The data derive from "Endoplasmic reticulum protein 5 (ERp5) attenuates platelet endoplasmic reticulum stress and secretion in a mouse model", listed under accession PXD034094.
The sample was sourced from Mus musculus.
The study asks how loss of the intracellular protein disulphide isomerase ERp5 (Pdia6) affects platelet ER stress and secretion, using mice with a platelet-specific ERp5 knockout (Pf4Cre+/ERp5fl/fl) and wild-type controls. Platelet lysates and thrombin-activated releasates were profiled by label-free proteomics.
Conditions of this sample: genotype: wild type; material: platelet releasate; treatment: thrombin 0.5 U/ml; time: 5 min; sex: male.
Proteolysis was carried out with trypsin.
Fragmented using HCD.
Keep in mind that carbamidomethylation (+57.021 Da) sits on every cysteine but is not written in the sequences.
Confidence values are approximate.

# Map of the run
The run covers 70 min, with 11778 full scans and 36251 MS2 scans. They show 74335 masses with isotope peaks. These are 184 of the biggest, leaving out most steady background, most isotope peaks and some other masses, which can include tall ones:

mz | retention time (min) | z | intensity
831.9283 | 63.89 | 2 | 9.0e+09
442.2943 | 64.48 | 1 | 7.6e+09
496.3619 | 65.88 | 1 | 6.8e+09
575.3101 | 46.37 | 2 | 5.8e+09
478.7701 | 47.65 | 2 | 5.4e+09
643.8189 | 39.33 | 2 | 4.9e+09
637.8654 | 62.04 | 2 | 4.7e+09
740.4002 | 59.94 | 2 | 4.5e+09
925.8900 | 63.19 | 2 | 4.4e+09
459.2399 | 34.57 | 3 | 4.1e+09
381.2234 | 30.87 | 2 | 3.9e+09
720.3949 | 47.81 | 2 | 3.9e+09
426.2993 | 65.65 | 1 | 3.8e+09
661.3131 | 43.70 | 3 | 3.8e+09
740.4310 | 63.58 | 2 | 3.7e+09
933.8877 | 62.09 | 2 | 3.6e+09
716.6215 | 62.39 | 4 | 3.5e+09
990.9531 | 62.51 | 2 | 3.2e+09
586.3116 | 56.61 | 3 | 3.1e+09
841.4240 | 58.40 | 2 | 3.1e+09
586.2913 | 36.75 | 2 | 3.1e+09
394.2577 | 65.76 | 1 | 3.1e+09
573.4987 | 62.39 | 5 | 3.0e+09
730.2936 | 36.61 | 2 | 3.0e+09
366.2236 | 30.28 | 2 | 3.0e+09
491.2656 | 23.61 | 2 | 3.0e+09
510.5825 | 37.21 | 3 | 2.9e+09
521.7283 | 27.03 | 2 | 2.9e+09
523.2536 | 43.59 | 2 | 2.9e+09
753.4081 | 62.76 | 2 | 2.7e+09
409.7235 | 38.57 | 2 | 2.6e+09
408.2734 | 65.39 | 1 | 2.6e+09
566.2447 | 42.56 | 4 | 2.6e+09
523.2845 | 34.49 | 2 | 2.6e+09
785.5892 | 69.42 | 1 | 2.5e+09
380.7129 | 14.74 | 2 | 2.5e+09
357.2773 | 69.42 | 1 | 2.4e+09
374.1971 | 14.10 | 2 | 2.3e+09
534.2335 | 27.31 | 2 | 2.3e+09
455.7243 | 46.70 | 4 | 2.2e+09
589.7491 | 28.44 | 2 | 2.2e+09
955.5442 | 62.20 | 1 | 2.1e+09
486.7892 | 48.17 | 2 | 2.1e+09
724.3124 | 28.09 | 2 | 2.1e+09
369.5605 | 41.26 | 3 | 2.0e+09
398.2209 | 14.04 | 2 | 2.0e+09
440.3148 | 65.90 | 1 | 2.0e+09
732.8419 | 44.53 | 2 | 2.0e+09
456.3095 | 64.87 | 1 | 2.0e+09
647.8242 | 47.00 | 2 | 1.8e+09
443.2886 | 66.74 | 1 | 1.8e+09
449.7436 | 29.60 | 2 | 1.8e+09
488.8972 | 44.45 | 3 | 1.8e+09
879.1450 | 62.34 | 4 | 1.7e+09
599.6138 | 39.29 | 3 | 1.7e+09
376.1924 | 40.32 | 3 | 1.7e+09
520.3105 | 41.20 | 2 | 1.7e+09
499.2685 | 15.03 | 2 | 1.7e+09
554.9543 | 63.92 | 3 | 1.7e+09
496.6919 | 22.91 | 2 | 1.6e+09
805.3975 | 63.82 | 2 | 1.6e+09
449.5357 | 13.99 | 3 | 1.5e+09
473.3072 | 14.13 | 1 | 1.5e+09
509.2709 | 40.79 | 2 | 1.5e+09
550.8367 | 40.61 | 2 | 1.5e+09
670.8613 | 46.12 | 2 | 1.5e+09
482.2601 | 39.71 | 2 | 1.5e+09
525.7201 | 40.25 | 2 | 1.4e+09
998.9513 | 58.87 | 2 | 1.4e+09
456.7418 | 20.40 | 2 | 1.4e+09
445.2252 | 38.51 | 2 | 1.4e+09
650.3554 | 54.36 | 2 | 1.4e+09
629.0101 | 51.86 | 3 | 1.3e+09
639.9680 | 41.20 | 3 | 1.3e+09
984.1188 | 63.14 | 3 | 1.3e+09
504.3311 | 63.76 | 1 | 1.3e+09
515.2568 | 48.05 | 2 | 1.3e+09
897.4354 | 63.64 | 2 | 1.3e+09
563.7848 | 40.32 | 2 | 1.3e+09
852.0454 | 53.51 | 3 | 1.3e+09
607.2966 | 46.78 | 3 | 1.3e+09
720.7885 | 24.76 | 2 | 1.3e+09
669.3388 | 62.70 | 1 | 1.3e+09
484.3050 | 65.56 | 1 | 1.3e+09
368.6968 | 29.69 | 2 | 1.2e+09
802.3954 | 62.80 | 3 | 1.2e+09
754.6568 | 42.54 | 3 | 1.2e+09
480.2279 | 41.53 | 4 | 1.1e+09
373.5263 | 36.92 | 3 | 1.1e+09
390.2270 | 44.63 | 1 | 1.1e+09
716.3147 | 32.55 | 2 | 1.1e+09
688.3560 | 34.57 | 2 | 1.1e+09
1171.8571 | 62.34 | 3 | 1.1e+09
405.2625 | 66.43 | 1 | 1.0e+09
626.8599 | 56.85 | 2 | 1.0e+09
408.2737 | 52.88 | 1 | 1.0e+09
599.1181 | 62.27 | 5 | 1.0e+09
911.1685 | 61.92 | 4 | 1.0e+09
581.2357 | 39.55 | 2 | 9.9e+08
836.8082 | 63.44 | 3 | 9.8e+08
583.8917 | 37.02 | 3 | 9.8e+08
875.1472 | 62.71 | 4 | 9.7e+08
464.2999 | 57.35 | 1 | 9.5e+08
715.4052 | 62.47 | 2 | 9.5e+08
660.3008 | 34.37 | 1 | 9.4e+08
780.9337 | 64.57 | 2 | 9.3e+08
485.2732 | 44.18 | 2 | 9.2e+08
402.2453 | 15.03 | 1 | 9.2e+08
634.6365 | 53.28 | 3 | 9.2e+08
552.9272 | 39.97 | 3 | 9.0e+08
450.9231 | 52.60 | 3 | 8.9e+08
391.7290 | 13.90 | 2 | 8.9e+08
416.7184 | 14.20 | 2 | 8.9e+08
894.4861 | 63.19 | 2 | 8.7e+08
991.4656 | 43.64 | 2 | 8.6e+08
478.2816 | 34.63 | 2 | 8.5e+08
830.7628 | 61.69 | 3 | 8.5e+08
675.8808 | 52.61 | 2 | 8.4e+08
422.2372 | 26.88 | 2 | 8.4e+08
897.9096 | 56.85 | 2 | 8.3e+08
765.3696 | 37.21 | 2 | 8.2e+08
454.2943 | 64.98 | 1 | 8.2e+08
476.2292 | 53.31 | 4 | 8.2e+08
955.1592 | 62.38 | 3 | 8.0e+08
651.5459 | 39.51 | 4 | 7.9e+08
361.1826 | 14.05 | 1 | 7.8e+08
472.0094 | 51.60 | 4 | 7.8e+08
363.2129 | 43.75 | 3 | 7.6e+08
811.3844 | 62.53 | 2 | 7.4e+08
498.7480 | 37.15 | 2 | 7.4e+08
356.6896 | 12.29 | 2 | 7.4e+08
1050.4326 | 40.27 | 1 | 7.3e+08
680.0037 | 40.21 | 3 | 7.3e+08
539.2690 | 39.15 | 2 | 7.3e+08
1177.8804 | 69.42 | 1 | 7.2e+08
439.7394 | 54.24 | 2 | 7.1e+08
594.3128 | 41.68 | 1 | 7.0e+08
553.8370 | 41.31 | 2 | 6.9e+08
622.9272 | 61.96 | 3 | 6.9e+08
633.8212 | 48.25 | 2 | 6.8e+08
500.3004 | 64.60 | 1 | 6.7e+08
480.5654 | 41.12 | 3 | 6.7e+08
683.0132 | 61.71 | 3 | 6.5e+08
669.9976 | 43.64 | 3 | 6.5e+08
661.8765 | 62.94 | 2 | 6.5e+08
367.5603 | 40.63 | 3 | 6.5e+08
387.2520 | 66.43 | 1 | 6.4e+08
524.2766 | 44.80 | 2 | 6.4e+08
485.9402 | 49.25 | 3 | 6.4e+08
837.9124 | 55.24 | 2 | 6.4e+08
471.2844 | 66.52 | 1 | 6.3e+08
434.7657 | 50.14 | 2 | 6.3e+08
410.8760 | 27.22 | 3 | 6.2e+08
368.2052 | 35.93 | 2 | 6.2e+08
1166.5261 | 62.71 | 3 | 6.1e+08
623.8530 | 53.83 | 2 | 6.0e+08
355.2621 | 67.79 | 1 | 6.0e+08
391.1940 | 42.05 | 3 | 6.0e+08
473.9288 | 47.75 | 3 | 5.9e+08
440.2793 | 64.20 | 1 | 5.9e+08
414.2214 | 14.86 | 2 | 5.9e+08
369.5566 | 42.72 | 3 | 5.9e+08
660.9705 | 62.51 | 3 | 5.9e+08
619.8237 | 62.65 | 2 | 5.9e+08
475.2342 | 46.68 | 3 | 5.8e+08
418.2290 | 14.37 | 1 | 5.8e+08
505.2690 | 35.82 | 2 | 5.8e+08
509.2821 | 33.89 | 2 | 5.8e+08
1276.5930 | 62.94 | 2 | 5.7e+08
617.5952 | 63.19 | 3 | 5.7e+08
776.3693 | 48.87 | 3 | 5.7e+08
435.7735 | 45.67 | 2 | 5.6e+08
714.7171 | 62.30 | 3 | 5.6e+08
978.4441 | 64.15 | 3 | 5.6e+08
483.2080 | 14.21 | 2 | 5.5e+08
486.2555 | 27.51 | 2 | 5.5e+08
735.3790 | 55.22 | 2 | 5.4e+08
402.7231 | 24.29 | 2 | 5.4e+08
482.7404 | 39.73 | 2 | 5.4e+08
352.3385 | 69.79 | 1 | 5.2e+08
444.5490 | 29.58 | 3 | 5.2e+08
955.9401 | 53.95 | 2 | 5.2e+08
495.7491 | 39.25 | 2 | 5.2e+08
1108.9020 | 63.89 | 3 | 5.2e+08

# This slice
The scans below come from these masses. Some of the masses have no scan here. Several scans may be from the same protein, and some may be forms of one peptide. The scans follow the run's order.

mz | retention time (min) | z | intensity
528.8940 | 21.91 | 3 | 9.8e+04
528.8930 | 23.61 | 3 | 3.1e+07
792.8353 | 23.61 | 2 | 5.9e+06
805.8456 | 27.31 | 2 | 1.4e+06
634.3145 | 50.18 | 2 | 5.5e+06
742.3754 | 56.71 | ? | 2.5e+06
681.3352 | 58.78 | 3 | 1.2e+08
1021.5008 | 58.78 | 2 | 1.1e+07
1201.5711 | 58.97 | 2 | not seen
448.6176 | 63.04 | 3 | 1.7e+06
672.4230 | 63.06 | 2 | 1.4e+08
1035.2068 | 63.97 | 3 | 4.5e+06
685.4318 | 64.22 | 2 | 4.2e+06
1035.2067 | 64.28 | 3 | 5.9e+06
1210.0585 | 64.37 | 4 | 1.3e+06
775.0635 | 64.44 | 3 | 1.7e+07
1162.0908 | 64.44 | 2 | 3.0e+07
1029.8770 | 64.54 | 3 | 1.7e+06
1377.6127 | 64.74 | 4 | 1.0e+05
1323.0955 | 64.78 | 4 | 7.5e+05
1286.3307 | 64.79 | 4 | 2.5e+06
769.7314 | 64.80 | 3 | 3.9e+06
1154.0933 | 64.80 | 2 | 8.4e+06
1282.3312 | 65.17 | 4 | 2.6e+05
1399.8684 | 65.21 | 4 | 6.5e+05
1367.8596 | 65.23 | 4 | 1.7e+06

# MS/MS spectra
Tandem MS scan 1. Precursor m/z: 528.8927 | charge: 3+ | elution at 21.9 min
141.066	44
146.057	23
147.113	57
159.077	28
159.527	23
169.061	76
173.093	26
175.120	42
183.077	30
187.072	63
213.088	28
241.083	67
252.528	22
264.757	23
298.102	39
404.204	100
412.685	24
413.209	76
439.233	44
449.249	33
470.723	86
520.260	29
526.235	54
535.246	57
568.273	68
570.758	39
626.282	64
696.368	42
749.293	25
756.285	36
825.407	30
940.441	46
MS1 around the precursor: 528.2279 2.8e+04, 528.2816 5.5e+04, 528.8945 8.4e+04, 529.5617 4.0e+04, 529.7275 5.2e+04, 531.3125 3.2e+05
Candidate: EGEEAEDEKETYR, 99%
Protein: Trem-like transcript 1 protein (Treml1, Q8K558)
Assignments: {"404.204": "y6-H2O 2+", "470.723": "y7 2+", "413.209": "y6 2+", "169.061": "b2-H2O", "568.273": "y4", "626.282": "y10-H2O 2+", "187.072": "b2", "535.246": "y8 2+", "526.235": "y8-H2O 2+", "940.441": "y7", "439.233": "y3", "175.120": "y1", "696.368": "y5", "570.758": "y9 2+", "298.102": "b3-H2O", "825.407": "y6", "159.077": "a2"}

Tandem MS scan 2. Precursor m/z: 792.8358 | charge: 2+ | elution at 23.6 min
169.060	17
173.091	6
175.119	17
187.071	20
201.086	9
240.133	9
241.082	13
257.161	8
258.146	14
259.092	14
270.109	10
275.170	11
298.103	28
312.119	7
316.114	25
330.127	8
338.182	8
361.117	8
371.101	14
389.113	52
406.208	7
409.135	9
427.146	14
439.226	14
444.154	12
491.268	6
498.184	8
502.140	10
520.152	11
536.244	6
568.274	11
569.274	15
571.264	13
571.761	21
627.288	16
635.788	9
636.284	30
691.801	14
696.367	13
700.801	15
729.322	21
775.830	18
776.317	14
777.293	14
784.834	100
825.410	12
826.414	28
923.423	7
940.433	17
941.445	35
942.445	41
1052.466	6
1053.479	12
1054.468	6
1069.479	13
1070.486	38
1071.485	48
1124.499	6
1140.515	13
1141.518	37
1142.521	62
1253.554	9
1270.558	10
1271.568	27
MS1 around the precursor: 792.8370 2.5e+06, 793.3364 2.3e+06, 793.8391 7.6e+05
The same neutral mass as scan 1, at another charge, but 2 min later. Shared peaks include scan 1's b2, y1, y3, y4, y5, y6 and y7.
Candidate: EGEEAEDEKETYR, 99%
Protein: Trem-like transcript 1 protein (Treml1, Q8K558)
Assignments: {"298.103": "b3-H2O", "316.114": "b3", "187.071": "b2", "175.119": "y1", "940.433": "y7", "169.060": "b2-H2O", "439.226": "y3", "427.146": "b4-H2O", "1140.515": "y9", "1069.479": "y8", "696.367": "y5", "825.410": "y6", "568.274": "y4", "498.184": "b5-H2O", "338.182": "y2", "330.127": "internal EEA", "312.119": "internal EEA-H2O"}

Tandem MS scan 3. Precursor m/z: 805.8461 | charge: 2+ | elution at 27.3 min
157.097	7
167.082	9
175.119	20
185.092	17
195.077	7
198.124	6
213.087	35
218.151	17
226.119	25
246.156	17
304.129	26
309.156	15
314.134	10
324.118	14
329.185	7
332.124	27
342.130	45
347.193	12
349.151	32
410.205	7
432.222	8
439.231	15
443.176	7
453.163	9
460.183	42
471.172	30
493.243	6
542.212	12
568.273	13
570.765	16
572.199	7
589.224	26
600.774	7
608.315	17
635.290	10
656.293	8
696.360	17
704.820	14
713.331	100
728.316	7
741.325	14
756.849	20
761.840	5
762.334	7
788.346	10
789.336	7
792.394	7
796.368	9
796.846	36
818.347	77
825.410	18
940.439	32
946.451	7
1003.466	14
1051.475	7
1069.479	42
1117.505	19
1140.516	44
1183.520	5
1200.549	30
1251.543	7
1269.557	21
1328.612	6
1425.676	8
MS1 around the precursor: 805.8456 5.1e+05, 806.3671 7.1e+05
Against scan 2, the neutral mass is about 26.02 Da heavier. Recurring here: that scan's y1, y3, y4, y6, y7, y8 and y9. Shifted by that mass: scan 2's b2 to 213.087, b3 to 342.130.
Candidate: [Delta:H(2)C(2)]-EGEEAEDEKETYR, 85%
Protein: Trem-like transcript 1 protein (Treml1, Q8K558)
Assignments: {"342.130": "b3", "1140.516": "y9", "1069.479": "y8", "796.846": "parent-H2O 2+", "213.087": "b2", "940.439": "y7", "471.172": "b4", "1269.557": "y10", "175.119": "y1", "825.410": "y6", "185.092": "a2", "570.765": "y9 2+", "439.231": "y3", "324.118": "b3-H2O", "568.273": "y4", "542.212": "b5", "314.134": "a3", "635.290": "y10 2+", "453.163": "b4-H2O", "1251.543": "y10-H2O", "443.176": "a4", "728.316": "y12 2+", "195.077": "b2-H2O", "1051.475": "y8-H2O"}

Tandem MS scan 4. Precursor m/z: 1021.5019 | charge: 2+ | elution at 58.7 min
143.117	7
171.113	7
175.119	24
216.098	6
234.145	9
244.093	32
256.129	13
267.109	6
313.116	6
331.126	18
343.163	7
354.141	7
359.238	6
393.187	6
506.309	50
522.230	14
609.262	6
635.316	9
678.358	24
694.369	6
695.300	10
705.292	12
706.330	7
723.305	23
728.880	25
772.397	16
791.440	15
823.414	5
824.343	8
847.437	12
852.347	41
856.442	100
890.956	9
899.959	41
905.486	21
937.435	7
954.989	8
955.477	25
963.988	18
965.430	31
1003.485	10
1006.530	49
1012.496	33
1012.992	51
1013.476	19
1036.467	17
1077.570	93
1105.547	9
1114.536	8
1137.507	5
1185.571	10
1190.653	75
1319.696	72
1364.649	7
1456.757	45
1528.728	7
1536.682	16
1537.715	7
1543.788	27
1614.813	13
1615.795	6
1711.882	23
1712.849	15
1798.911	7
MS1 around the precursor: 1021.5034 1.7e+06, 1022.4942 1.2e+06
Candidate: DQSPASHEIATNLGDFALR, 50%; else DQSPASHEIATNLGDFAIR, 50%
Leucine and isoleucine cannot be told apart here.
Protein: Alpha-1-antitrypsin 1-4 (Serpina1d, Q00897)
Assignments, assuming the first: {"856.442": "y16 2+", "1077.570": "y10", "1190.653": "y11", "1319.696": "y12", "1012.992": "parent-NH3 2+", "506.309": "y4", "1006.530": "y9", "1456.757": "y13", "852.347": "b8", "899.959": "y17 2+", "1012.496": "parent-H2O 2+", "244.093": "b2", "965.430": "b9", "1543.788": "y14", "955.477": "y18-NH3 2+", "728.880": "y13 2+", "175.119": "y1", "678.358": "y6", "723.305": "b7", "1711.882": "y16", "905.486": "y8", "963.988": "y18 2+", "331.126": "b3", "1036.467": "b10", "1536.682": "b15", "772.397": "y14 2+", "791.440": "y7", "522.230": "internal PASHE", "1614.813": "y15", "256.129": "internal SPA", "847.437": "y16-H2O 2+", "705.292": "b7-H2O", "890.956": "y17-H2O 2+", "635.316": "internal PASHEI", "954.989": "y18-H2O 2+", "354.141": "internal SHE", "1364.649": "b13", "343.163": "internal SPAS", "1798.911": "y17", "937.435": "a9", "267.109": "internal HE", "313.116": "b3-H2O", "359.238": "y3", "216.098": "a2", "393.187": "internal PASH", "1137.507": "b11"}
Apparently also in the isolation window: GIVDQSQQAYQEAFEISK (2+), giving b2 171.113, y2 234.145, y7 823.414, y9 1114.536, y10 1185.571, y13 1528.728

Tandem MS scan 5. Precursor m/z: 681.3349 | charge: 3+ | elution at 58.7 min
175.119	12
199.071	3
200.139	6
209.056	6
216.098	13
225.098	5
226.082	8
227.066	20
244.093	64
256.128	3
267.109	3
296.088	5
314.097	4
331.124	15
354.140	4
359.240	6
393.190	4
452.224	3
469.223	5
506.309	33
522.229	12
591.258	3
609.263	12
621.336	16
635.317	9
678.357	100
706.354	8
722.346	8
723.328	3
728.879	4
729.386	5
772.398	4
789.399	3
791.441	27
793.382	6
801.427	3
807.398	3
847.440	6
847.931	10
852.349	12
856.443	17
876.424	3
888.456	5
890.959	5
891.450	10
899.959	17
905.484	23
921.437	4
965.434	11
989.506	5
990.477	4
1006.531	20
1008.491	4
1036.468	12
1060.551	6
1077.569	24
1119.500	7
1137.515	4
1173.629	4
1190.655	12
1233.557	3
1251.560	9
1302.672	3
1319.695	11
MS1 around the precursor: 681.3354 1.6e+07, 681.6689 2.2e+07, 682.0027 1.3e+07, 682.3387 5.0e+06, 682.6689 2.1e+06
Candidate: DQSPASHEIATNLGDFALR, 50%; else DQSPASHEIATNLGDFAIR, 50%
Leucine and isoleucine cannot be told apart here.
Protein: Alpha-1-antitrypsin 1-4 (Serpina1d, Q00897)
Assignments, assuming the first: {"678.357": "y6", "244.093": "b2", "506.309": "y4", "791.441": "y7", "1077.569": "y10", "905.484": "y8", "227.066": "b2-NH3", "1006.531": "y9", "856.443": "y16 2+", "899.959": "y17 2+", "621.336": "y5", "331.124": "b3", "216.098": "a2", "1190.655": "y11", "1036.468": "b10", "175.119": "y1", "522.229": "internal PASHE", "852.349": "b8", "1319.695": "y12", "965.434": "b9", "891.450": "y17-NH3 2+", "847.931": "y16-NH3 2+", "635.317": "internal PASHEI", "1251.560": "b12", "226.082": "b2-H2O", "1119.500": "b11-H2O", "359.240": "y3", "1060.551": "y10-NH3", "847.440": "y16-H2O 2+", "890.959": "y17-H2O 2+", "888.456": "y8-NH3", "225.098": "internal SH", "729.386": "y13 2+ iso1", "989.506": "y9-NH3", "314.097": "b3-NH3", "1137.515": "b11", "728.879": "y13 2+", "772.398": "y14 2+", "1173.629": "y11-NH3", "354.140": "internal SHE", "393.190": "internal PASH", "267.109": "internal HE", "256.128": "internal SPA", "1302.672": "y12-NH3", "1233.557": "b12-H2O"}

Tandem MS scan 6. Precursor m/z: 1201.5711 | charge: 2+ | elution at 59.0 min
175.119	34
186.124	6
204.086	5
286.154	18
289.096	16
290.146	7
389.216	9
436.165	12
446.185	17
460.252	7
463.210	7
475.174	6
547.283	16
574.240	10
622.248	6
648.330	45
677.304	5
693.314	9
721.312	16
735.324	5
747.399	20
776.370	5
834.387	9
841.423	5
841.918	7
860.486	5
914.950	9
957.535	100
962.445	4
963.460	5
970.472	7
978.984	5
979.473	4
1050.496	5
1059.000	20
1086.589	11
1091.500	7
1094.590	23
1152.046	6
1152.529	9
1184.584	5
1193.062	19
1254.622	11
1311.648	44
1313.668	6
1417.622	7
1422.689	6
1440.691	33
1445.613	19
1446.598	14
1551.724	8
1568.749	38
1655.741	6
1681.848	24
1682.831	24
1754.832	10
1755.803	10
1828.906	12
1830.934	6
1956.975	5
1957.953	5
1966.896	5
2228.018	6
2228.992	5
Candidate: VWCQFLQEGCHPLVTSAVDR, 99%
Protein: Trem-like transcript 1 protein (Treml1, Q8K558)
Assignments: {"957.535": "y9", "648.330": "y6", "1311.648": "y12", "1568.749": "y14", "175.119": "y1", "1440.691": "y13", "1681.848": "y15", "1094.590": "y10", "1059.000": "y18 2+", "747.399": "y7", "1445.613": "b11", "1193.062": "parent-NH3 2+", "286.154": "b2", "446.185": "b3", "289.096": "internal CQ", "547.283": "y5", "721.312": "b5", "436.165": "internal CQF", "1828.906": "y16", "1254.622": "y11", "574.240": "b4", "1754.832": "b14", "834.387": "b6", "389.216": "y3", "914.950": "y16 2+", "693.314": "a5", "1551.724": "y14-NH3", "970.472": "y17-NH3 2+", "1091.500": "b8", "841.918": "y15 2+ iso1", "1417.622": "a11", "460.252": "y4", "290.146": "y2", "1655.741": "b13", "1422.689": "y13-H2O", "1152.046": "y19 2+", "622.248": "internal WCQF", "2228.018": "b19", "475.174": "internal WCQ", "776.370": "y14-NH3 2+", "841.423": "y15 2+", "978.984": "y17 2+", "1956.975": "y17", "1050.496": "y18-NH3 2+", "860.486": "y8", "962.445": "b7"}

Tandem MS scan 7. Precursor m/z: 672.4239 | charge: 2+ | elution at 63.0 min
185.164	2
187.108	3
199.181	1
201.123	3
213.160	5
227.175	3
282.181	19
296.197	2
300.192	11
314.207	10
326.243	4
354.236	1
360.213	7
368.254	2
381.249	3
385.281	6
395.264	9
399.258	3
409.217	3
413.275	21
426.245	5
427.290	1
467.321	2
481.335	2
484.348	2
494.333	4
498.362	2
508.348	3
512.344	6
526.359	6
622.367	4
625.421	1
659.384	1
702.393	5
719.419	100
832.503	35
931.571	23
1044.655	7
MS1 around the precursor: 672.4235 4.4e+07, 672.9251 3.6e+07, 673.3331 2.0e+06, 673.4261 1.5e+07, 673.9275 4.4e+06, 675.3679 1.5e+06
Candidate: VSLLVLPPVPGPR, 99%
Protein: Trem-like transcript 1 protein (Treml1, Q8K558)
Assignments: {"719.419": "y7", "832.503": "y8", "931.571": "y9", "413.275": "b4", "282.181": "b3-H2O", "300.192": "b3", "314.207": "internal SLL", "395.264": "b4-H2O", "360.213": "y7 2+", "1044.655": "y10", "512.344": "b5", "385.281": "a4", "702.393": "y7-NH3", "213.160": "internal LV", "426.245": "y4", "326.243": "internal LLV", "622.367": "y6", "494.333": "b5-H2O", "227.175": "internal LL", "409.217": "y4-NH3", "187.108": "b2", "201.123": "internal SL", "484.348": "a5", "185.164": "internal LV-CO", "296.197": "internal SLL-H2O", "625.421": "b6", "199.181": "internal LL-CO"}

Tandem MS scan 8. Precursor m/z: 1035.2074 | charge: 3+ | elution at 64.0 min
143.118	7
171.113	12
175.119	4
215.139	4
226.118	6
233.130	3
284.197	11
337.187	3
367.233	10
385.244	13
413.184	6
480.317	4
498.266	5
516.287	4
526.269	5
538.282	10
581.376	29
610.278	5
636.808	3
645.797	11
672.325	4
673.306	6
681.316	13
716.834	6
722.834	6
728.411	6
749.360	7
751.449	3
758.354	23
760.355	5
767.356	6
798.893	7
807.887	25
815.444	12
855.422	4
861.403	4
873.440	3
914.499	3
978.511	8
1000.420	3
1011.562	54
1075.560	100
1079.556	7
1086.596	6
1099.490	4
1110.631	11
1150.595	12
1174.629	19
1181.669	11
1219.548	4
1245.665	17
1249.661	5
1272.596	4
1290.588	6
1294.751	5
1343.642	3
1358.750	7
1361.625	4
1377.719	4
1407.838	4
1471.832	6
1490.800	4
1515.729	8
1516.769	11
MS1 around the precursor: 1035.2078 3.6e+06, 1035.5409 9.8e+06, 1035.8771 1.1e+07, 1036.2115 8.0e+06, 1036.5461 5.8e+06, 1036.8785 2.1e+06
Candidate: AVLTMDETGTEAAAATVLLAVPYSM[Oxidation]PPIVR, 99%
Protein: a variant or close relative of Alpha-1-antitrypsin 1-4 (Serpina1d, Q00897)
Assignments: {"1075.560": "y9", "1011.562": "y9-CH4SO", "581.376": "y5", "1174.629": "y10", "1245.665": "y11", "385.244": "b4", "171.113": "b2", "815.444": "y7", "284.197": "b3", "1110.631": "y10-CH4SO", "1181.669": "y11-CH4SO", "538.282": "y9 2+", "367.233": "b4-H2O", "978.511": "y8", "1358.750": "y12", "143.118": "a2", "728.411": "y6", "1290.588": "b13", "1471.832": "y13", "760.355": "b7", "1294.751": "y12-CH4SO", "175.119": "y1", "215.139": "internal LT", "1219.548": "b12", "516.287": "b5", "861.403": "b8", "1407.838": "y13-CH4SO", "1361.625": "b14", "751.449": "y7-CH4SO"}

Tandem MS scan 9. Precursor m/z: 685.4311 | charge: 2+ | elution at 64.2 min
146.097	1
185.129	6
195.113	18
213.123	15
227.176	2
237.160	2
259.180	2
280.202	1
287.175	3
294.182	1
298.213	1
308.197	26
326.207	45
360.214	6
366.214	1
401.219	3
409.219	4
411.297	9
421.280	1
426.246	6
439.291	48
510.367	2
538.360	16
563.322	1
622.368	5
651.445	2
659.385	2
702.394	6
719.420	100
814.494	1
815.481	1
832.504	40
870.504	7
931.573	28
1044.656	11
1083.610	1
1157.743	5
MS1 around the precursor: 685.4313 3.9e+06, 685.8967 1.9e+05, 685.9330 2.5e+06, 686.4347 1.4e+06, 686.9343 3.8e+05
Relative to scan 7, the neutral mass is about 26.01 Da heavier. Shared peaks include that scan's y4, y6, y7, y7 2+, y8, y9 and y10. Shifted by that mass: scan 7's b2 to 213.123, b3 to 326.207, b4 to 439.291, b5 to 538.360, b6 to 651.445.
Candidate: [Delta:H(2)C(2)]-VSLLVLPPVPGPR, 85%
Protein: Trem-like transcript 1 protein (Treml1, Q8K558)
Assignments: {"719.420": "y7", "439.291": "b4", "326.207": "b3", "832.504": "y8", "931.573": "y9", "308.197": "b3-H2O", "195.113": "b2-H2O", "538.360": "b5", "213.123": "b2", "1044.656": "y10", "411.297": "a4", "360.214": "y7 2+", "426.246": "y4", "185.129": "a2", "702.394": "y7-NH3", "1157.743": "y11", "622.368": "y6", "409.219": "y4-NH3", "510.367": "a5", "227.176": "internal LL", "651.445": "b6", "294.182": "internal PPV", "298.213": "a3", "421.280": "b4-H2O", "815.481": "y8-NH3"}

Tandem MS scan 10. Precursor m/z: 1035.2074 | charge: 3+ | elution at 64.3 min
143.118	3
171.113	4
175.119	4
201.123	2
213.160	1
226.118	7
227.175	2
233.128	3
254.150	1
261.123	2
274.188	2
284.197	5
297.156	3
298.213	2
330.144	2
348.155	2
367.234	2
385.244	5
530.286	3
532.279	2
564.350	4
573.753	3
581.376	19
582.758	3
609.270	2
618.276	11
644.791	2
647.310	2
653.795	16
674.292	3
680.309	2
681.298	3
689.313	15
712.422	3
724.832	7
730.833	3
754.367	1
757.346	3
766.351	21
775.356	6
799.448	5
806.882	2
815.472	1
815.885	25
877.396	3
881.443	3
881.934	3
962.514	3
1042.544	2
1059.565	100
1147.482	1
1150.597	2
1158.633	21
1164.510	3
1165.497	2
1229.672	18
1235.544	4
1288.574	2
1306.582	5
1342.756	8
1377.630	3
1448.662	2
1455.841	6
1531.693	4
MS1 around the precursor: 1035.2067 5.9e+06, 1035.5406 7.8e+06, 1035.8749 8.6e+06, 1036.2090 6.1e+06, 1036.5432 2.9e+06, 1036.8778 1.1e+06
Same precursor as scan 8 and at about the same time. A modification may sit on another residue here, which would move the fragments between the two sites. Recurring here: that scan's b2, b3, b4, y1 and y5.
Candidate: AVLTM[Oxidation]DETGTEAAAATVLLAVPYSMPPIVR, 99%
Protein: a variant or close relative of Alpha-1-antitrypsin 1-4 (Serpina1d, Q00897)
Assignments: {"1059.565": "y9", "1158.633": "y10", "581.376": "y5", "1229.672": "y11", "1342.756": "y12", "1455.841": "y13", "1306.582": "b13", "284.197": "b3", "799.448": "y7", "385.244": "b4", "171.113": "b2", "1235.544": "b12", "564.350": "y5-NH3", "175.119": "y1", "1531.693": "b16-H2O", "712.422": "y6", "1377.630": "b14", "143.118": "a2", "962.514": "y8", "233.128": "internal PY-CO", "530.286": "y9 2+", "1164.510": "b11", "877.396": "b8", "227.175": "internal LL", "532.279": "b5", "367.234": "b4-H2O", "1042.544": "y9-NH3", "348.155": "internal PYS", "261.123": "internal PY", "201.123": "internal TV", "298.213": "internal LLA", "1448.662": "b15", "274.188": "y2", "330.144": "internal PYS-H2O", "647.310": "b6", "1288.574": "b13-H2O", "213.160": "internal VL"}

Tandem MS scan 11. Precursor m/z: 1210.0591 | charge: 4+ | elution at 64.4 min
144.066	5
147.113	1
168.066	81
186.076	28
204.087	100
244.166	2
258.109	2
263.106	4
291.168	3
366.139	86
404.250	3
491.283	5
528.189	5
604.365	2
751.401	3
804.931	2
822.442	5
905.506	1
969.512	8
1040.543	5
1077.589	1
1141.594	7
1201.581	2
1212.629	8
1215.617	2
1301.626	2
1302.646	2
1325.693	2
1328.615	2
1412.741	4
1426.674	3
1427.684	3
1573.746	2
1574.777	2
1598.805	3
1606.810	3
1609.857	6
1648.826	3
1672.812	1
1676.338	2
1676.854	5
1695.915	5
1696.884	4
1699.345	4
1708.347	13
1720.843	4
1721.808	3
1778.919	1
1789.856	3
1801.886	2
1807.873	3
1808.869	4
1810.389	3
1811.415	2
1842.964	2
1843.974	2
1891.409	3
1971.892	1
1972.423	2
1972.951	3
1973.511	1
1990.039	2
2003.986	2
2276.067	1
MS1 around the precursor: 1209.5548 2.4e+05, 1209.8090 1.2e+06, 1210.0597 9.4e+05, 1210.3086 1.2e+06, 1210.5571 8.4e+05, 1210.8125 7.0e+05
Candidate: ELVHQSN[Glycan:HexNAc4Hex5]TSNIFFSPVSIATAFAM[Oxidation]LSLGSK with an M+2 precursor, 90%
Protein: Alpha-1-antitrypsin 1-4 (Serpina1d, Q00897) (or a close relative)
Assignments: {"204.087": "oxonium HexNAc", "366.139": "oxonium HexHexNAc", "168.066": "oxonium HexNAc-2H2O", "186.076": "oxonium HexNAc-H2O", "1708.347": "Y1 2+", "1212.629": "y12", "969.512": "y9", "1141.594": "y11", "822.442": "y8", "144.066": "oxonium HexNAc fragment", "491.283": "y5", "528.189": "oxonium Hex2HexNAc", "1695.915": "y17", "1040.543": "y10", "1412.741": "y14", "1606.810": "Y0 2+", "291.168": "y3", "751.401": "y7", "404.250": "y4", "1843.974": "y18 iso1", "604.365": "y6", "1990.039": "y19", "1842.964": "y18", "804.931": "y16 2+", "905.506": "y9-CH4SO", "147.113": "y1", "1077.589": "y11-CH4SO"}

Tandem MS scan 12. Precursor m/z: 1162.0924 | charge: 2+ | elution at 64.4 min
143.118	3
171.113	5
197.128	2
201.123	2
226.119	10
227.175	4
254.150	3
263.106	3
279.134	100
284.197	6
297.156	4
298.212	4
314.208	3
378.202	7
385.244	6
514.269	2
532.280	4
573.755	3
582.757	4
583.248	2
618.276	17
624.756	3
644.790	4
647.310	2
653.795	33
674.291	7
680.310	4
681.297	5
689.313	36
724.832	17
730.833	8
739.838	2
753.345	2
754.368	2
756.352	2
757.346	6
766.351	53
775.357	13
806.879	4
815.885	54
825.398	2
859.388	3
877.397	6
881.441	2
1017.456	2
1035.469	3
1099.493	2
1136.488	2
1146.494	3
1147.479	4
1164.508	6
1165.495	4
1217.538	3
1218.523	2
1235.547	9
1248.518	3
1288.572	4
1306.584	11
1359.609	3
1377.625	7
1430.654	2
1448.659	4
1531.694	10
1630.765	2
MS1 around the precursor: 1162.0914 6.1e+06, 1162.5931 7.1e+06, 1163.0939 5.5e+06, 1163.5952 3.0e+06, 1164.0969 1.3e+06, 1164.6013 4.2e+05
Relative to scan 8, this peptide measures about 780.43 Da lighter. Shared peaks include scan 8's b2, b3 and b4.
Candidate: AVLTM[Oxidation]DETGTEAAAATVLLAVPY, 99%
Protein: a variant or close relative of Alpha-1-antitrypsin 1-4 (Serpina1d, Q00897)
Assignments: {"279.134": "y2", "1306.584": "b13", "1531.694": "b16-H2O", "1235.547": "b12", "378.202": "y3", "1377.625": "b14", "385.244": "b4", "284.197": "b3", "877.397": "b8", "1164.508": "b11", "171.113": "b2", "1448.659": "b15", "1288.572": "b13-H2O", "298.212": "internal LLA", "532.280": "b5", "1035.469": "b10", "1359.609": "b14-H2O", "1146.494": "b11-H2O", "143.118": "a2", "1217.538": "b12-H2O", "859.388": "b8-H2O", "314.208": "internal VLT", "647.310": "b6", "1630.765": "b17-H2O", "1017.456": "b10-H2O", "1430.654": "b15-H2O", "514.269": "b5-H2O"}

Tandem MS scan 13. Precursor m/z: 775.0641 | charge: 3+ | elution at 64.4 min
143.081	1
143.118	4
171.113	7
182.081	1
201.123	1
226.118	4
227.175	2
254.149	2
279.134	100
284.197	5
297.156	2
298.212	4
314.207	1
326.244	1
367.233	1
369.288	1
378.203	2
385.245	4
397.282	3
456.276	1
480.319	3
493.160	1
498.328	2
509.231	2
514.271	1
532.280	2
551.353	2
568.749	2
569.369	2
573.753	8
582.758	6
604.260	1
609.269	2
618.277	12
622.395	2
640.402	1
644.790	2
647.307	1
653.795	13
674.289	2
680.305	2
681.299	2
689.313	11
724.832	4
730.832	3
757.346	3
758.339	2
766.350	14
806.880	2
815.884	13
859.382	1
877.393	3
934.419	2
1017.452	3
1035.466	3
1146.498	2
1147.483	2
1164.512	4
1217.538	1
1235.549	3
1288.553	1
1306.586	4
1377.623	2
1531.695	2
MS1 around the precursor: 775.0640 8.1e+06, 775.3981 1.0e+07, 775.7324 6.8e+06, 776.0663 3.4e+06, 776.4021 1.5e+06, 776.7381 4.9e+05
Same neutral mass as scan 12, in a different charge state and at about the same time. The peaks in common include scan 12's b8, b10, b11, b12, b13, b14, y2 and y3.
Candidate: AVLTM[Oxidation]DETGTEAAAATVLLAVPY, 99%
Protein: a variant or close relative of Alpha-1-antitrypsin 1-4 (Serpina1d, Q00897)
Assignments: {"279.134": "y2", "171.113": "b2", "284.197": "b3", "385.245": "b4", "143.118": "a2", "1164.512": "b11", "1306.586": "b13", "298.212": "internal LLA", "1235.549": "b12", "1017.452": "b10-H2O", "877.393": "b8", "397.282": "internal VLLA", "1035.466": "b10", "1531.695": "b16-H2O", "227.175": "internal LL", "1146.498": "b11-H2O", "378.203": "y3", "758.339": "b7-H2O", "532.280": "b5", "934.419": "b9", "1377.623": "b14", "647.307": "b6", "367.233": "b4-H2O", "182.081": "y1", "314.207": "internal VLT", "859.382": "b8-H2O", "326.244": "internal VLL", "514.271": "b5-H2O", "143.081": "internal AA", "493.160": "internal TM[Oxidation]DE", "201.123": "internal TV", "1217.538": "b12-H2O"}

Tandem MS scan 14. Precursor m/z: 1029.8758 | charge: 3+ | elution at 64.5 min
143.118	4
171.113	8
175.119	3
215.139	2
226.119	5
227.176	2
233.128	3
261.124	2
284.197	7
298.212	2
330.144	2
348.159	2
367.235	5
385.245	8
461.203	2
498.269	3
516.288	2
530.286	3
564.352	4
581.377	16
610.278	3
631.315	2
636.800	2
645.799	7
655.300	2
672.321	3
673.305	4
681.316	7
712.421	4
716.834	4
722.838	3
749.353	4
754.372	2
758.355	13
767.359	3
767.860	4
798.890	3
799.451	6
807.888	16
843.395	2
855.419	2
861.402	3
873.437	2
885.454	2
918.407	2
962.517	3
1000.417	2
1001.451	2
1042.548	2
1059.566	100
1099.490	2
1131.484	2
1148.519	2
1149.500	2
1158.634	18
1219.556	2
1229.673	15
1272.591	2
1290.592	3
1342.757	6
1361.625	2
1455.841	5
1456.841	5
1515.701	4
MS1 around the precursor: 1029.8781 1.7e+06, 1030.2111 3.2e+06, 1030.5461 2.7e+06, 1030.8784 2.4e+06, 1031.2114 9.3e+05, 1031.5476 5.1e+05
Relative to scan 8, this peptide measures about 15.99 Da lighter. The peaks in common include that scan's b4, b5, b8, b12, b13, b14, y1 and y5. Moved by the same mass, divided by the ion's charge: scan 8's y6 to 712.421, y7 to 799.451, y8 to 962.517, y9 to 1059.566, y9 2+ to 530.286.
Candidate: AVLTMDETGTEAAAATVLLAVPYSMPPIVR, 99%
Protein: a variant or close relative of Alpha-1-antitrypsin 1-4 (Serpina1d, Q00897)
Assignments: {"1059.566": "y9", "1158.634": "y10", "581.377": "y5", "1229.673": "y11", "385.245": "b4", "171.113": "b2", "284.197": "b3", "1342.757": "y12", "799.451": "y7", "1456.841": "y13 iso1", "1455.841": "y13", "367.235": "b4-H2O", "143.118": "a2", "564.352": "y5-NH3", "673.305": "internal PYSMPP", "1515.701": "b16-H2O", "712.421": "y6", "530.286": "y9 2+", "1290.592": "b13", "861.402": "b8", "962.517": "y8", "175.119": "y1", "233.128": "internal PY-CO", "1219.556": "b12", "631.315": "b6", "516.288": "b5", "215.139": "internal LT", "1361.625": "b14", "227.176": "internal LL", "261.124": "internal PY", "843.395": "b8-H2O", "1148.519": "b11", "1042.548": "y9-NH3", "298.212": "internal LLA"}

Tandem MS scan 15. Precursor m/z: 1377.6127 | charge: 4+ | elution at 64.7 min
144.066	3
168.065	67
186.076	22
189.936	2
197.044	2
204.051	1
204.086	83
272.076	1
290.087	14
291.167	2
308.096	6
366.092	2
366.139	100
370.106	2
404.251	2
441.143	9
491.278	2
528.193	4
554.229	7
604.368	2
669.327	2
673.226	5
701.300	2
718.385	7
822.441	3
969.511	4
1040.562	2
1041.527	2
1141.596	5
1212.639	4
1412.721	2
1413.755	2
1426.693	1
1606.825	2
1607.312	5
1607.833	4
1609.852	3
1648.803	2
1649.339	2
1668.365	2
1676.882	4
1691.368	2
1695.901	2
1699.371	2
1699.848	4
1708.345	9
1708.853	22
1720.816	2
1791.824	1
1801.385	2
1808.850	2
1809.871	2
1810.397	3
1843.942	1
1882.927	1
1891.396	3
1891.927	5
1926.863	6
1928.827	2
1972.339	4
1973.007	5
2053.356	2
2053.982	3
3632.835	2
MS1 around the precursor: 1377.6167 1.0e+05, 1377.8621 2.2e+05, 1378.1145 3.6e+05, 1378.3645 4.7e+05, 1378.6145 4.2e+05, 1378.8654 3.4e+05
Candidate: unassigned

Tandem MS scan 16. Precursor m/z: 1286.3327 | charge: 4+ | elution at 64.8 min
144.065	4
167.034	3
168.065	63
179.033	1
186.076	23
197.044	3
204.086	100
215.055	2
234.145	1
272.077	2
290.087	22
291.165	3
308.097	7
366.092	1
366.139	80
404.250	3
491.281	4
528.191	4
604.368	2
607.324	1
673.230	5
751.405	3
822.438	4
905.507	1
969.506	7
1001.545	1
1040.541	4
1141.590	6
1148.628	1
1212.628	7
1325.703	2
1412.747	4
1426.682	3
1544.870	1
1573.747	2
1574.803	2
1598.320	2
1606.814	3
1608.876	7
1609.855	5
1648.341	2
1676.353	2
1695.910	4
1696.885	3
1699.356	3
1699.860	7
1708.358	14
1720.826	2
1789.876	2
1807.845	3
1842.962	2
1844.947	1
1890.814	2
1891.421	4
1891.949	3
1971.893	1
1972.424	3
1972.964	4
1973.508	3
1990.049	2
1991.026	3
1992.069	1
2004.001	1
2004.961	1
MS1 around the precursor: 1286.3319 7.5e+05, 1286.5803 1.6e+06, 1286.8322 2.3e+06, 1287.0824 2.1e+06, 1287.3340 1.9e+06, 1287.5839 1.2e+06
Candidate: ELVHQSN[Glycan:HexNAc4Hex5NeuGc1]TSNIFFSPVSIATAFAM[Oxidation]LSLGSK, 90%
Protein: Alpha-1-antitrypsin 1-4 (Serpina1d, Q00897) (or a close relative)
Assignments: {"204.086": "oxonium HexNAc", "366.139": "oxonium HexHexNAc", "168.065": "oxonium HexNAc-2H2O", "186.076": "oxonium HexNAc-H2O", "290.087": "oxonium NeuGc-H2O", "1708.358": "Y1 2+", "969.506": "y9", "308.097": "oxonium NeuGc", "1212.628": "y12", "1608.876": "y16", "1141.590": "y11", "528.191": "oxonium Hex2HexNAc", "822.438": "y8", "1040.541": "y10", "491.281": "y5", "1412.747": "y14", "144.065": "oxonium HexNAc fragment", "1695.910": "y17", "291.165": "y3", "1606.814": "Y0 2+", "751.405": "y7", "404.250": "y4", "1990.049": "y19", "604.368": "y6", "1325.703": "y13", "1842.962": "y18", "1148.628": "y12-CH4SO", "607.324": "b5", "905.507": "y9-CH4SO", "234.145": "y2", "1544.870": "y16-CH4SO"}

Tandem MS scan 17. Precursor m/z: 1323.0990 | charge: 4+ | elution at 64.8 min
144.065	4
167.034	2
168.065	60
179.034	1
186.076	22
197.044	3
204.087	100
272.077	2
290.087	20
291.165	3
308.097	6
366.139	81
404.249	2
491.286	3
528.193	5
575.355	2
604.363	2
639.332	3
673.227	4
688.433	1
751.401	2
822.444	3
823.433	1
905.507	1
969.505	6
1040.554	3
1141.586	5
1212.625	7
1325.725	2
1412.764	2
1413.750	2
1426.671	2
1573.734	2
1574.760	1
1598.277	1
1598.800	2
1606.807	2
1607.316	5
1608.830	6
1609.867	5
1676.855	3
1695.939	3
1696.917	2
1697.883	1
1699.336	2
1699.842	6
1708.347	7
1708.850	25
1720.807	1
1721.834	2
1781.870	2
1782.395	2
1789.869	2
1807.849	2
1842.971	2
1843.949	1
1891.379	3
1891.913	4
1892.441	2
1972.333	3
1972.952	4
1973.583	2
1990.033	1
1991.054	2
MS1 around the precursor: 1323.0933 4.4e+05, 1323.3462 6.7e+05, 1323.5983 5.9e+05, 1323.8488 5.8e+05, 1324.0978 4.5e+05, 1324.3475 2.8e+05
Candidate: ELVHQSN[Glycan:HexNAc4Hex4NeuGc2]TSNIFFSPVSIATAFAM[Oxidation]LSLGSK with an M+2 precursor, 90%
Protein: Alpha-1-antitrypsin 1-4 (Serpina1d, Q00897) (or a close relative)
Assignments: {"204.087": "oxonium HexNAc", "366.139": "oxonium HexHexNAc", "168.065": "oxonium HexNAc-2H2O", "1708.850": "Y1 2+ iso1", "186.076": "oxonium HexNAc-H2O", "290.087": "oxonium NeuGc-H2O", "1212.625": "y12", "1708.347": "Y1 2+", "969.505": "y9", "308.097": "oxonium NeuGc", "528.193": "oxonium Hex2HexNAc", "1141.586": "y11", "1607.316": "Y0 2+ iso1", "144.065": "oxonium HexNAc fragment", "491.286": "y5", "822.444": "y8", "1040.554": "y10", "291.165": "y3", "1412.764": "y14", "751.401": "y7", "1606.807": "Y0 2+", "404.249": "y4", "1325.725": "y13", "604.363": "y6", "1842.971": "y18", "1990.033": "y19", "905.507": "y9-CH4SO"}

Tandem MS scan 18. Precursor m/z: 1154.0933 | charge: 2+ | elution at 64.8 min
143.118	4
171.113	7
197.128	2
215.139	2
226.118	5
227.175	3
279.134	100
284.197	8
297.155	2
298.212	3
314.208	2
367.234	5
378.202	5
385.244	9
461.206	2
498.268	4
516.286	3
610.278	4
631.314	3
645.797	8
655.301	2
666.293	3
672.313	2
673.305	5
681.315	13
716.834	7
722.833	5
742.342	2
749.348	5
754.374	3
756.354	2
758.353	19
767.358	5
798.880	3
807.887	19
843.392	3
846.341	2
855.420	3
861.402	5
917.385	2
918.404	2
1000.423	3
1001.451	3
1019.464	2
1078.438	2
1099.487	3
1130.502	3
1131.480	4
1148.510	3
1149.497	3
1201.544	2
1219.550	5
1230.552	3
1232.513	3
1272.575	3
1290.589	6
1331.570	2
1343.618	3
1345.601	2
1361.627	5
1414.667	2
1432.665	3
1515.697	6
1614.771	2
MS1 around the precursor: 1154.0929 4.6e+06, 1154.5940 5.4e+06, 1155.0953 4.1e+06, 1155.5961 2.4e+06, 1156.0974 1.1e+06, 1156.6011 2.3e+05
Relative to scan 12, the neutral mass is about 16.00 Da lighter. The peaks in common include scan 12's b2, b3, b4, y2 and y3. Shifted by that mass: that scan's b5 to 516.286, b6 to 631.314, b8 to 861.402, b10 to 1019.464, b11 to 1148.510.
Candidate: AVLTMDETGTEAAAATVLLAVPY, 99%
Protein: a variant or close relative of Alpha-1-antitrypsin 1-4 (Serpina1d, Q00897)
Assignments: {"279.134": "y2", "385.244": "b4", "284.197": "b3", "171.113": "b2", "1290.589": "b13", "1515.697": "b16-H2O", "1219.550": "b12", "378.202": "y3", "367.234": "b4-H2O", "1361.627": "b14", "861.402": "b8", "143.118": "a2", "516.286": "b5", "631.314": "b6", "227.175": "internal LL", "1272.575": "b13-H2O", "1148.510": "b11", "1343.618": "b14-H2O", "1130.502": "b11-H2O", "1432.665": "b15", "298.212": "internal LLA", "843.392": "b8-H2O", "1001.451": "b10-H2O", "1201.544": "b12-H2O", "742.342": "b7-H2O", "1019.464": "b10", "215.139": "internal LT", "1614.771": "b17-H2O", "197.128": "internal VP", "314.208": "internal VLT", "461.206": "internal LTMD"}

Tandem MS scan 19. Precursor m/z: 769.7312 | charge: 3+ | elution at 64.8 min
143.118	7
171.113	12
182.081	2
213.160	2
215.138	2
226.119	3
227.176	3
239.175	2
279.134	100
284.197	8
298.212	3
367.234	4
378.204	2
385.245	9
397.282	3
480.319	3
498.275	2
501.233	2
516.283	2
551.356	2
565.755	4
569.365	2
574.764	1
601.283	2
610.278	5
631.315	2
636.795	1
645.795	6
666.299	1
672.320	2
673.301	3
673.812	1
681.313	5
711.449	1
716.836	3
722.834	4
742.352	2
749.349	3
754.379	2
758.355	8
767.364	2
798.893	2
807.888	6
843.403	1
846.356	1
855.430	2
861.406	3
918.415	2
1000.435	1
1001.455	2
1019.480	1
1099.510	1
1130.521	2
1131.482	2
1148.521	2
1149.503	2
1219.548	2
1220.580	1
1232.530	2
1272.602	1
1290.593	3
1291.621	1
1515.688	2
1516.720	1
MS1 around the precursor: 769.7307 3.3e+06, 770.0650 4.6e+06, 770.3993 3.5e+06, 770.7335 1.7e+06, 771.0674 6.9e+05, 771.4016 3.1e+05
Same neutral mass as scan 18, in a different charge state and at about the same time. Shared peaks include that scan's b6, b8, b10, b11, b12, b13, y2 and y3.
Candidate: AVLTMDETGTEAAAATVLLAVPY, 99%
Protein: a variant or close relative of Alpha-1-antitrypsin 1-4 (Serpina1d, Q00897)
Assignments: {"279.134": "y2", "171.113": "b2", "385.245": "b4", "284.197": "b3", "143.118": "a2", "367.234": "b4-H2O", "298.212": "internal LLA", "861.406": "b8", "1290.593": "b13", "227.176": "internal LL", "397.282": "internal VLLA", "1148.521": "b11", "215.138": "internal LT", "516.283": "b5", "498.275": "b5-H2O", "1219.548": "b12", "1001.455": "b10-H2O", "631.315": "b6", "378.204": "y3", "1515.688": "b16-H2O", "742.352": "b7-H2O", "1130.521": "b11-H2O", "918.415": "b9", "182.081": "y1", "213.160": "internal VL", "1019.480": "b10", "843.403": "b8-H2O", "1272.602": "b13-H2O"}

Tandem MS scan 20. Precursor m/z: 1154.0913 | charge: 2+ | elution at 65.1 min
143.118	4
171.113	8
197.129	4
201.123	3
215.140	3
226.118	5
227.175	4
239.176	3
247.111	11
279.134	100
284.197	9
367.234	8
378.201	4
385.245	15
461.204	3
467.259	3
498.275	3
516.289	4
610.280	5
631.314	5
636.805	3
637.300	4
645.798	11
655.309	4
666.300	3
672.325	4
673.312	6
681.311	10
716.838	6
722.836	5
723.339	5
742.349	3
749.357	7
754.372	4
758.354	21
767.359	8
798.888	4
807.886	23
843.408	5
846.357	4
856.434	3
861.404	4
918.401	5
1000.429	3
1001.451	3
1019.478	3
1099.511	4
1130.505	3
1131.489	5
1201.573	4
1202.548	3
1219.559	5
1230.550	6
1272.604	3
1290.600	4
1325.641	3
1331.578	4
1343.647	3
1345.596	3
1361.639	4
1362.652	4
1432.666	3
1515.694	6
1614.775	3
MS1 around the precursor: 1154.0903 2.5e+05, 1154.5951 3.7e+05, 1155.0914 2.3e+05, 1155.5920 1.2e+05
Same neutral mass as scan 19, in a different charge state and at about the same time. Shared peaks include that scan's b5, b6, b8, b10, b12, b13, y2 and y3.
Candidate: AVLTMDETGTEAAAATVLLAVPY, 99%
Protein: a variant or close relative of Alpha-1-antitrypsin 1-4 (Serpina1d, Q00897)
Assignments: {"279.134": "y2", "385.245": "b4", "284.197": "b3", "171.113": "b2", "367.234": "b4-H2O", "1515.694": "b16-H2O", "1219.559": "b12", "843.408": "b8-H2O", "631.314": "b6", "143.118": "a2", "1290.600": "b13", "227.175": "internal LL", "378.201": "y3", "1362.652": "b14 iso1", "516.289": "b5", "1361.639": "b14", "861.404": "b8", "197.129": "internal VP", "461.204": "internal LTMD", "1614.775": "b17-H2O", "498.275": "b5-H2O", "1130.505": "b11-H2O", "1001.451": "b10-H2O", "215.140": "internal LT", "742.349": "b7-H2O", "201.123": "internal TV", "1019.478": "b10", "1432.666": "b15"}

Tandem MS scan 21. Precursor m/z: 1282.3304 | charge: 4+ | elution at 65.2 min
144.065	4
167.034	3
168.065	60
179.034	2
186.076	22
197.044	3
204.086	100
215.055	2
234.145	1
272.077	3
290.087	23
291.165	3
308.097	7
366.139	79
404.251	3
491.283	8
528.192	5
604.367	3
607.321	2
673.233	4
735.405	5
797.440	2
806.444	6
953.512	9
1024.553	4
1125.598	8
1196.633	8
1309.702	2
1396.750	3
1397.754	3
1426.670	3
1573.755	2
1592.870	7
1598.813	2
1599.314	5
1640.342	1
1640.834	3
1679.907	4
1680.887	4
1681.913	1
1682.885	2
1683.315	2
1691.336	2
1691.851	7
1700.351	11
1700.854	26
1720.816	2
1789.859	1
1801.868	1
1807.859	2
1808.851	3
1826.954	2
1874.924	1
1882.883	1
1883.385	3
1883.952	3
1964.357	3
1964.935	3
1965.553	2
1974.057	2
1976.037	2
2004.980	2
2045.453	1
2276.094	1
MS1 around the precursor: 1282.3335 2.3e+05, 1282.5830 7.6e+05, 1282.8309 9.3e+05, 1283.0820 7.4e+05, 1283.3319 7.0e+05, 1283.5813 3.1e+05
Candidate: ELVHQSN[Glycan:HexNAc4Hex5NeuGc1]TSNIFFSPVSIATAFAMLSLGSK, 90%
Protein: Alpha-1-antitrypsin 1-4 (Serpina1d, Q00897) (or a close relative)
Assignments: {"204.086": "oxonium HexNAc", "366.139": "oxonium HexHexNAc", "168.065": "oxonium HexNAc-2H2O", "1700.854": "Y1 2+ iso1", "290.087": "oxonium NeuGc-H2O", "186.076": "oxonium HexNAc-H2O", "1700.351": "Y1 2+", "953.512": "y9", "1196.633": "y12", "1125.598": "y11", "491.283": "y5", "308.097": "oxonium NeuGc", "1592.870": "y16", "806.444": "y8", "1599.314": "Y0 2+ iso1", "735.405": "y7", "528.192": "oxonium Hex2HexNAc", "1024.553": "y10", "1679.907": "y17", "144.065": "oxonium HexNAc fragment", "1397.754": "y14 iso1", "604.367": "y6", "1396.750": "y14", "291.165": "y3", "404.251": "y4", "1974.057": "y19", "1598.813": "Y0 2+", "1826.954": "y18", "607.321": "b5", "234.145": "y2"}

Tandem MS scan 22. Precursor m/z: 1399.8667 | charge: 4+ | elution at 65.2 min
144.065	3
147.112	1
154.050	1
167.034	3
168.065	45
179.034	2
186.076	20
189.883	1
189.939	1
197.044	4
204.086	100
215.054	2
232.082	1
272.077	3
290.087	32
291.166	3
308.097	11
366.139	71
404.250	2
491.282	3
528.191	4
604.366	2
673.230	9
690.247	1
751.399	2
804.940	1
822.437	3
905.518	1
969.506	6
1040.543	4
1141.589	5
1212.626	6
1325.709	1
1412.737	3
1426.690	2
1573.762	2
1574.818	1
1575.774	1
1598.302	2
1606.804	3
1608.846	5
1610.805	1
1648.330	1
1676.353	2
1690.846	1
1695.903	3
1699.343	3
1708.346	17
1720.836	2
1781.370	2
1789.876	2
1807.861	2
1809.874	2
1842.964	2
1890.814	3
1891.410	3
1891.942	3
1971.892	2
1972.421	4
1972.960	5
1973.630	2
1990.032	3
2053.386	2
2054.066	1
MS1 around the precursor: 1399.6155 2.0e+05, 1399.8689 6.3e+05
Candidate: ELVHQSN[Glycan:HexNAc4Hex5Fuc1NeuGc2]TSNIFFSPVSIATAFAM[Oxidation]LSLGSK with an M+1 precursor, 90%
Protein: Alpha-1-antitrypsin 1-4 (Serpina1d, Q00897) (or a close relative)
Assignments: {"204.086": "oxonium HexNAc", "366.139": "oxonium HexHexNAc", "168.065": "oxonium HexNAc-2H2O", "290.087": "oxonium NeuGc-H2O", "186.076": "oxonium HexNAc-H2O", "1708.346": "Y1 2+", "308.097": "oxonium NeuGc", "969.506": "y9", "1212.626": "y12", "1141.589": "y11", "528.191": "oxonium Hex2HexNAc", "1040.543": "y10", "1695.903": "y17", "144.065": "oxonium HexNAc fragment", "491.282": "y5", "822.437": "y8", "1606.804": "Y0 2+", "291.166": "y3", "1412.737": "y14", "1990.032": "y19", "404.250": "y4", "751.399": "y7", "1781.370": "Y1+Fuc 2+", "1842.964": "y18", "604.366": "y6", "1325.709": "y13", "804.940": "y16 2+", "147.112": "y1"}

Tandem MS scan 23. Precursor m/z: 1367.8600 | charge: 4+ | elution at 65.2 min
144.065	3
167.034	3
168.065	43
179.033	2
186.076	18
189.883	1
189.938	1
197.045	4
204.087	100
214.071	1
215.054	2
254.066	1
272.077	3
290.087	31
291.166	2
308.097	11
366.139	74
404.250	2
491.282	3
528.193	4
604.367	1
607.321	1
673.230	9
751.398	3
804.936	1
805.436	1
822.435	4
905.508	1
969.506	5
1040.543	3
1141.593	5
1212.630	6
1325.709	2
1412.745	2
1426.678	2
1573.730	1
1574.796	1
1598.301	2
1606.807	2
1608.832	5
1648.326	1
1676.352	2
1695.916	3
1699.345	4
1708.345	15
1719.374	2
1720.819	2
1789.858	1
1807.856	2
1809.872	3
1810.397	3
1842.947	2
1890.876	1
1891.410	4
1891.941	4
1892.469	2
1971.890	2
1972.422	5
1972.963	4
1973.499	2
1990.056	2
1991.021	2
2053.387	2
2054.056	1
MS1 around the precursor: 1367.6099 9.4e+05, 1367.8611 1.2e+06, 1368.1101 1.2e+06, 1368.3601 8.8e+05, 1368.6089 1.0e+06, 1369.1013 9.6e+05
Candidate: ELVHQSN[Glycan:HexNAc4Hex7NeuGc1]TSNIFFSPVSIATAFAM[Oxidation]LSLGSK with an M+2 precursor, 90%
Protein: Alpha-1-antitrypsin 1-4 (Serpina1d, Q00897) (or a close relative)
Assignments: {"204.087": "oxonium HexNAc", "366.139": "oxonium HexHexNAc", "168.065": "oxonium HexNAc-2H2O", "290.087": "oxonium NeuGc-H2O", "186.076": "oxonium HexNAc-H2O", "1708.345": "Y1 2+", "308.097": "oxonium NeuGc", "1212.630": "y12", "969.506": "y9", "1141.593": "y11", "822.435": "y8", "528.193": "oxonium Hex2HexNAc", "1040.543": "y10", "491.282": "y5", "144.065": "oxonium HexNAc fragment", "751.398": "y7", "1412.745": "y14", "1606.807": "Y0 2+", "291.166": "y3", "404.250": "y4", "1325.709": "y13", "1842.947": "y18", "604.367": "y6", "905.508": "y9-CH4SO", "607.321": "b5", "805.436": "y16 2+ iso1", "804.936": "y16 2+"}

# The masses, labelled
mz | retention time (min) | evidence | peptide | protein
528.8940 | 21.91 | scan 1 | EGEEAEDEKETYR | Treml1
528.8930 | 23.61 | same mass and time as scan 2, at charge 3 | EGEEAEDEKETYR | Treml1
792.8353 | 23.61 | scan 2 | EGEEAEDEKETYR | Treml1
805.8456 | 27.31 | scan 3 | [Delta:H(2)C(2)]-EGEEAEDEKETYR | Treml1
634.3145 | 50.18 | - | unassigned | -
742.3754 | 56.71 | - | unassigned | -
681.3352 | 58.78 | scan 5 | DQSPASHEIATNLGDFALR (I or L uncertain) | Serpina1d
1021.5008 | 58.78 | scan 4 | DQSPASHEIATNLGDFALR (I or L uncertain) | Serpina1d
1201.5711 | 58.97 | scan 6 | VWCQFLQEGCHPLVTSAVDR | Treml1
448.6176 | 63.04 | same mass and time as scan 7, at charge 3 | VSLLVLPPVPGPR | Treml1
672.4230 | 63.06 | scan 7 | VSLLVLPPVPGPR | Treml1
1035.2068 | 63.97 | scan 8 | AVLTMDETGTEAAAATVLLAVPYSM[Oxidation]PPIVR | a variant or close relative of Serpina1d
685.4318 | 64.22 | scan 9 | [Delta:H(2)C(2)]-VSLLVLPPVPGPR | Treml1
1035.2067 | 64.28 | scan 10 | AVLTM[Oxidation]DETGTEAAAATVLLAVPYSMPPIVR | a variant or close relative of Serpina1d
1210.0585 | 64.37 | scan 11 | ELVHQSN[Glycan:HexNAc4Hex5]TSNIFFSPVSIATAFAM[Oxidation]LSLGSK with an M+2 precursor | Serpina1d (or a close relative)
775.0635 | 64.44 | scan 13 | AVLTM[Oxidation]DETGTEAAAATVLLAVPY | a variant or close relative of Serpina1d
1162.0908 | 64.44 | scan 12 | AVLTM[Oxidation]DETGTEAAAATVLLAVPY | a variant or close relative of Serpina1d
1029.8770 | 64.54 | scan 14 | AVLTMDETGTEAAAATVLLAVPYSMPPIVR | a variant or close relative of Serpina1d
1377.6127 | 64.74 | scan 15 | unassigned | -
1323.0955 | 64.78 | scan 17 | ELVHQSN[Glycan:HexNAc4Hex4NeuGc2]TSNIFFSPVSIATAFAM[Oxidation]LSLGSK with an M+2 precursor | Serpina1d (or a close relative)
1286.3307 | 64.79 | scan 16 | ELVHQSN[Glycan:HexNAc4Hex5NeuGc1]TSNIFFSPVSIATAFAM[Oxidation]LSLGSK | Serpina1d (or a close relative)
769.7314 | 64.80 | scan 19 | AVLTMDETGTEAAAATVLLAVPY | a variant or close relative of Serpina1d
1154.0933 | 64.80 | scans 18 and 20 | AVLTMDETGTEAAAATVLLAVPY | a variant or close relative of Serpina1d
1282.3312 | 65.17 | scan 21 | ELVHQSN[Glycan:HexNAc4Hex5NeuGc1]TSNIFFSPVSIATAFAMLSLGSK | Serpina1d (or a close relative)
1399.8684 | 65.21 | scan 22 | ELVHQSN[Glycan:HexNAc4Hex5Fuc1NeuGc2]TSNIFFSPVSIATAFAM[Oxidation]LSLGSK with an M+1 precursor | Serpina1d (or a close relative)
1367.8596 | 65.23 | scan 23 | ELVHQSN[Glycan:HexNAc4Hex7NeuGc1]TSNIFFSPVSIATAFAM[Oxidation]LSLGSK with an M+2 precursor | Serpina1d (or a close relative)

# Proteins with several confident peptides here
- Scans 1, 2, 3, 6, 7 and 9: 3 peptides of Trem-like transcript 1 protein (Treml1, Q8K558). These scans cover residues 51-70 and 119-144 of its 317 residues.
- Scans 4, 5, 8, 10, 11, 12, 13, 14, 16, 17, 18, 19, 20, 21, 22 and 23: 4 peptides of Alpha-1-antitrypsin 1-4 (Serpina1d, Q00897) or of its close relatives.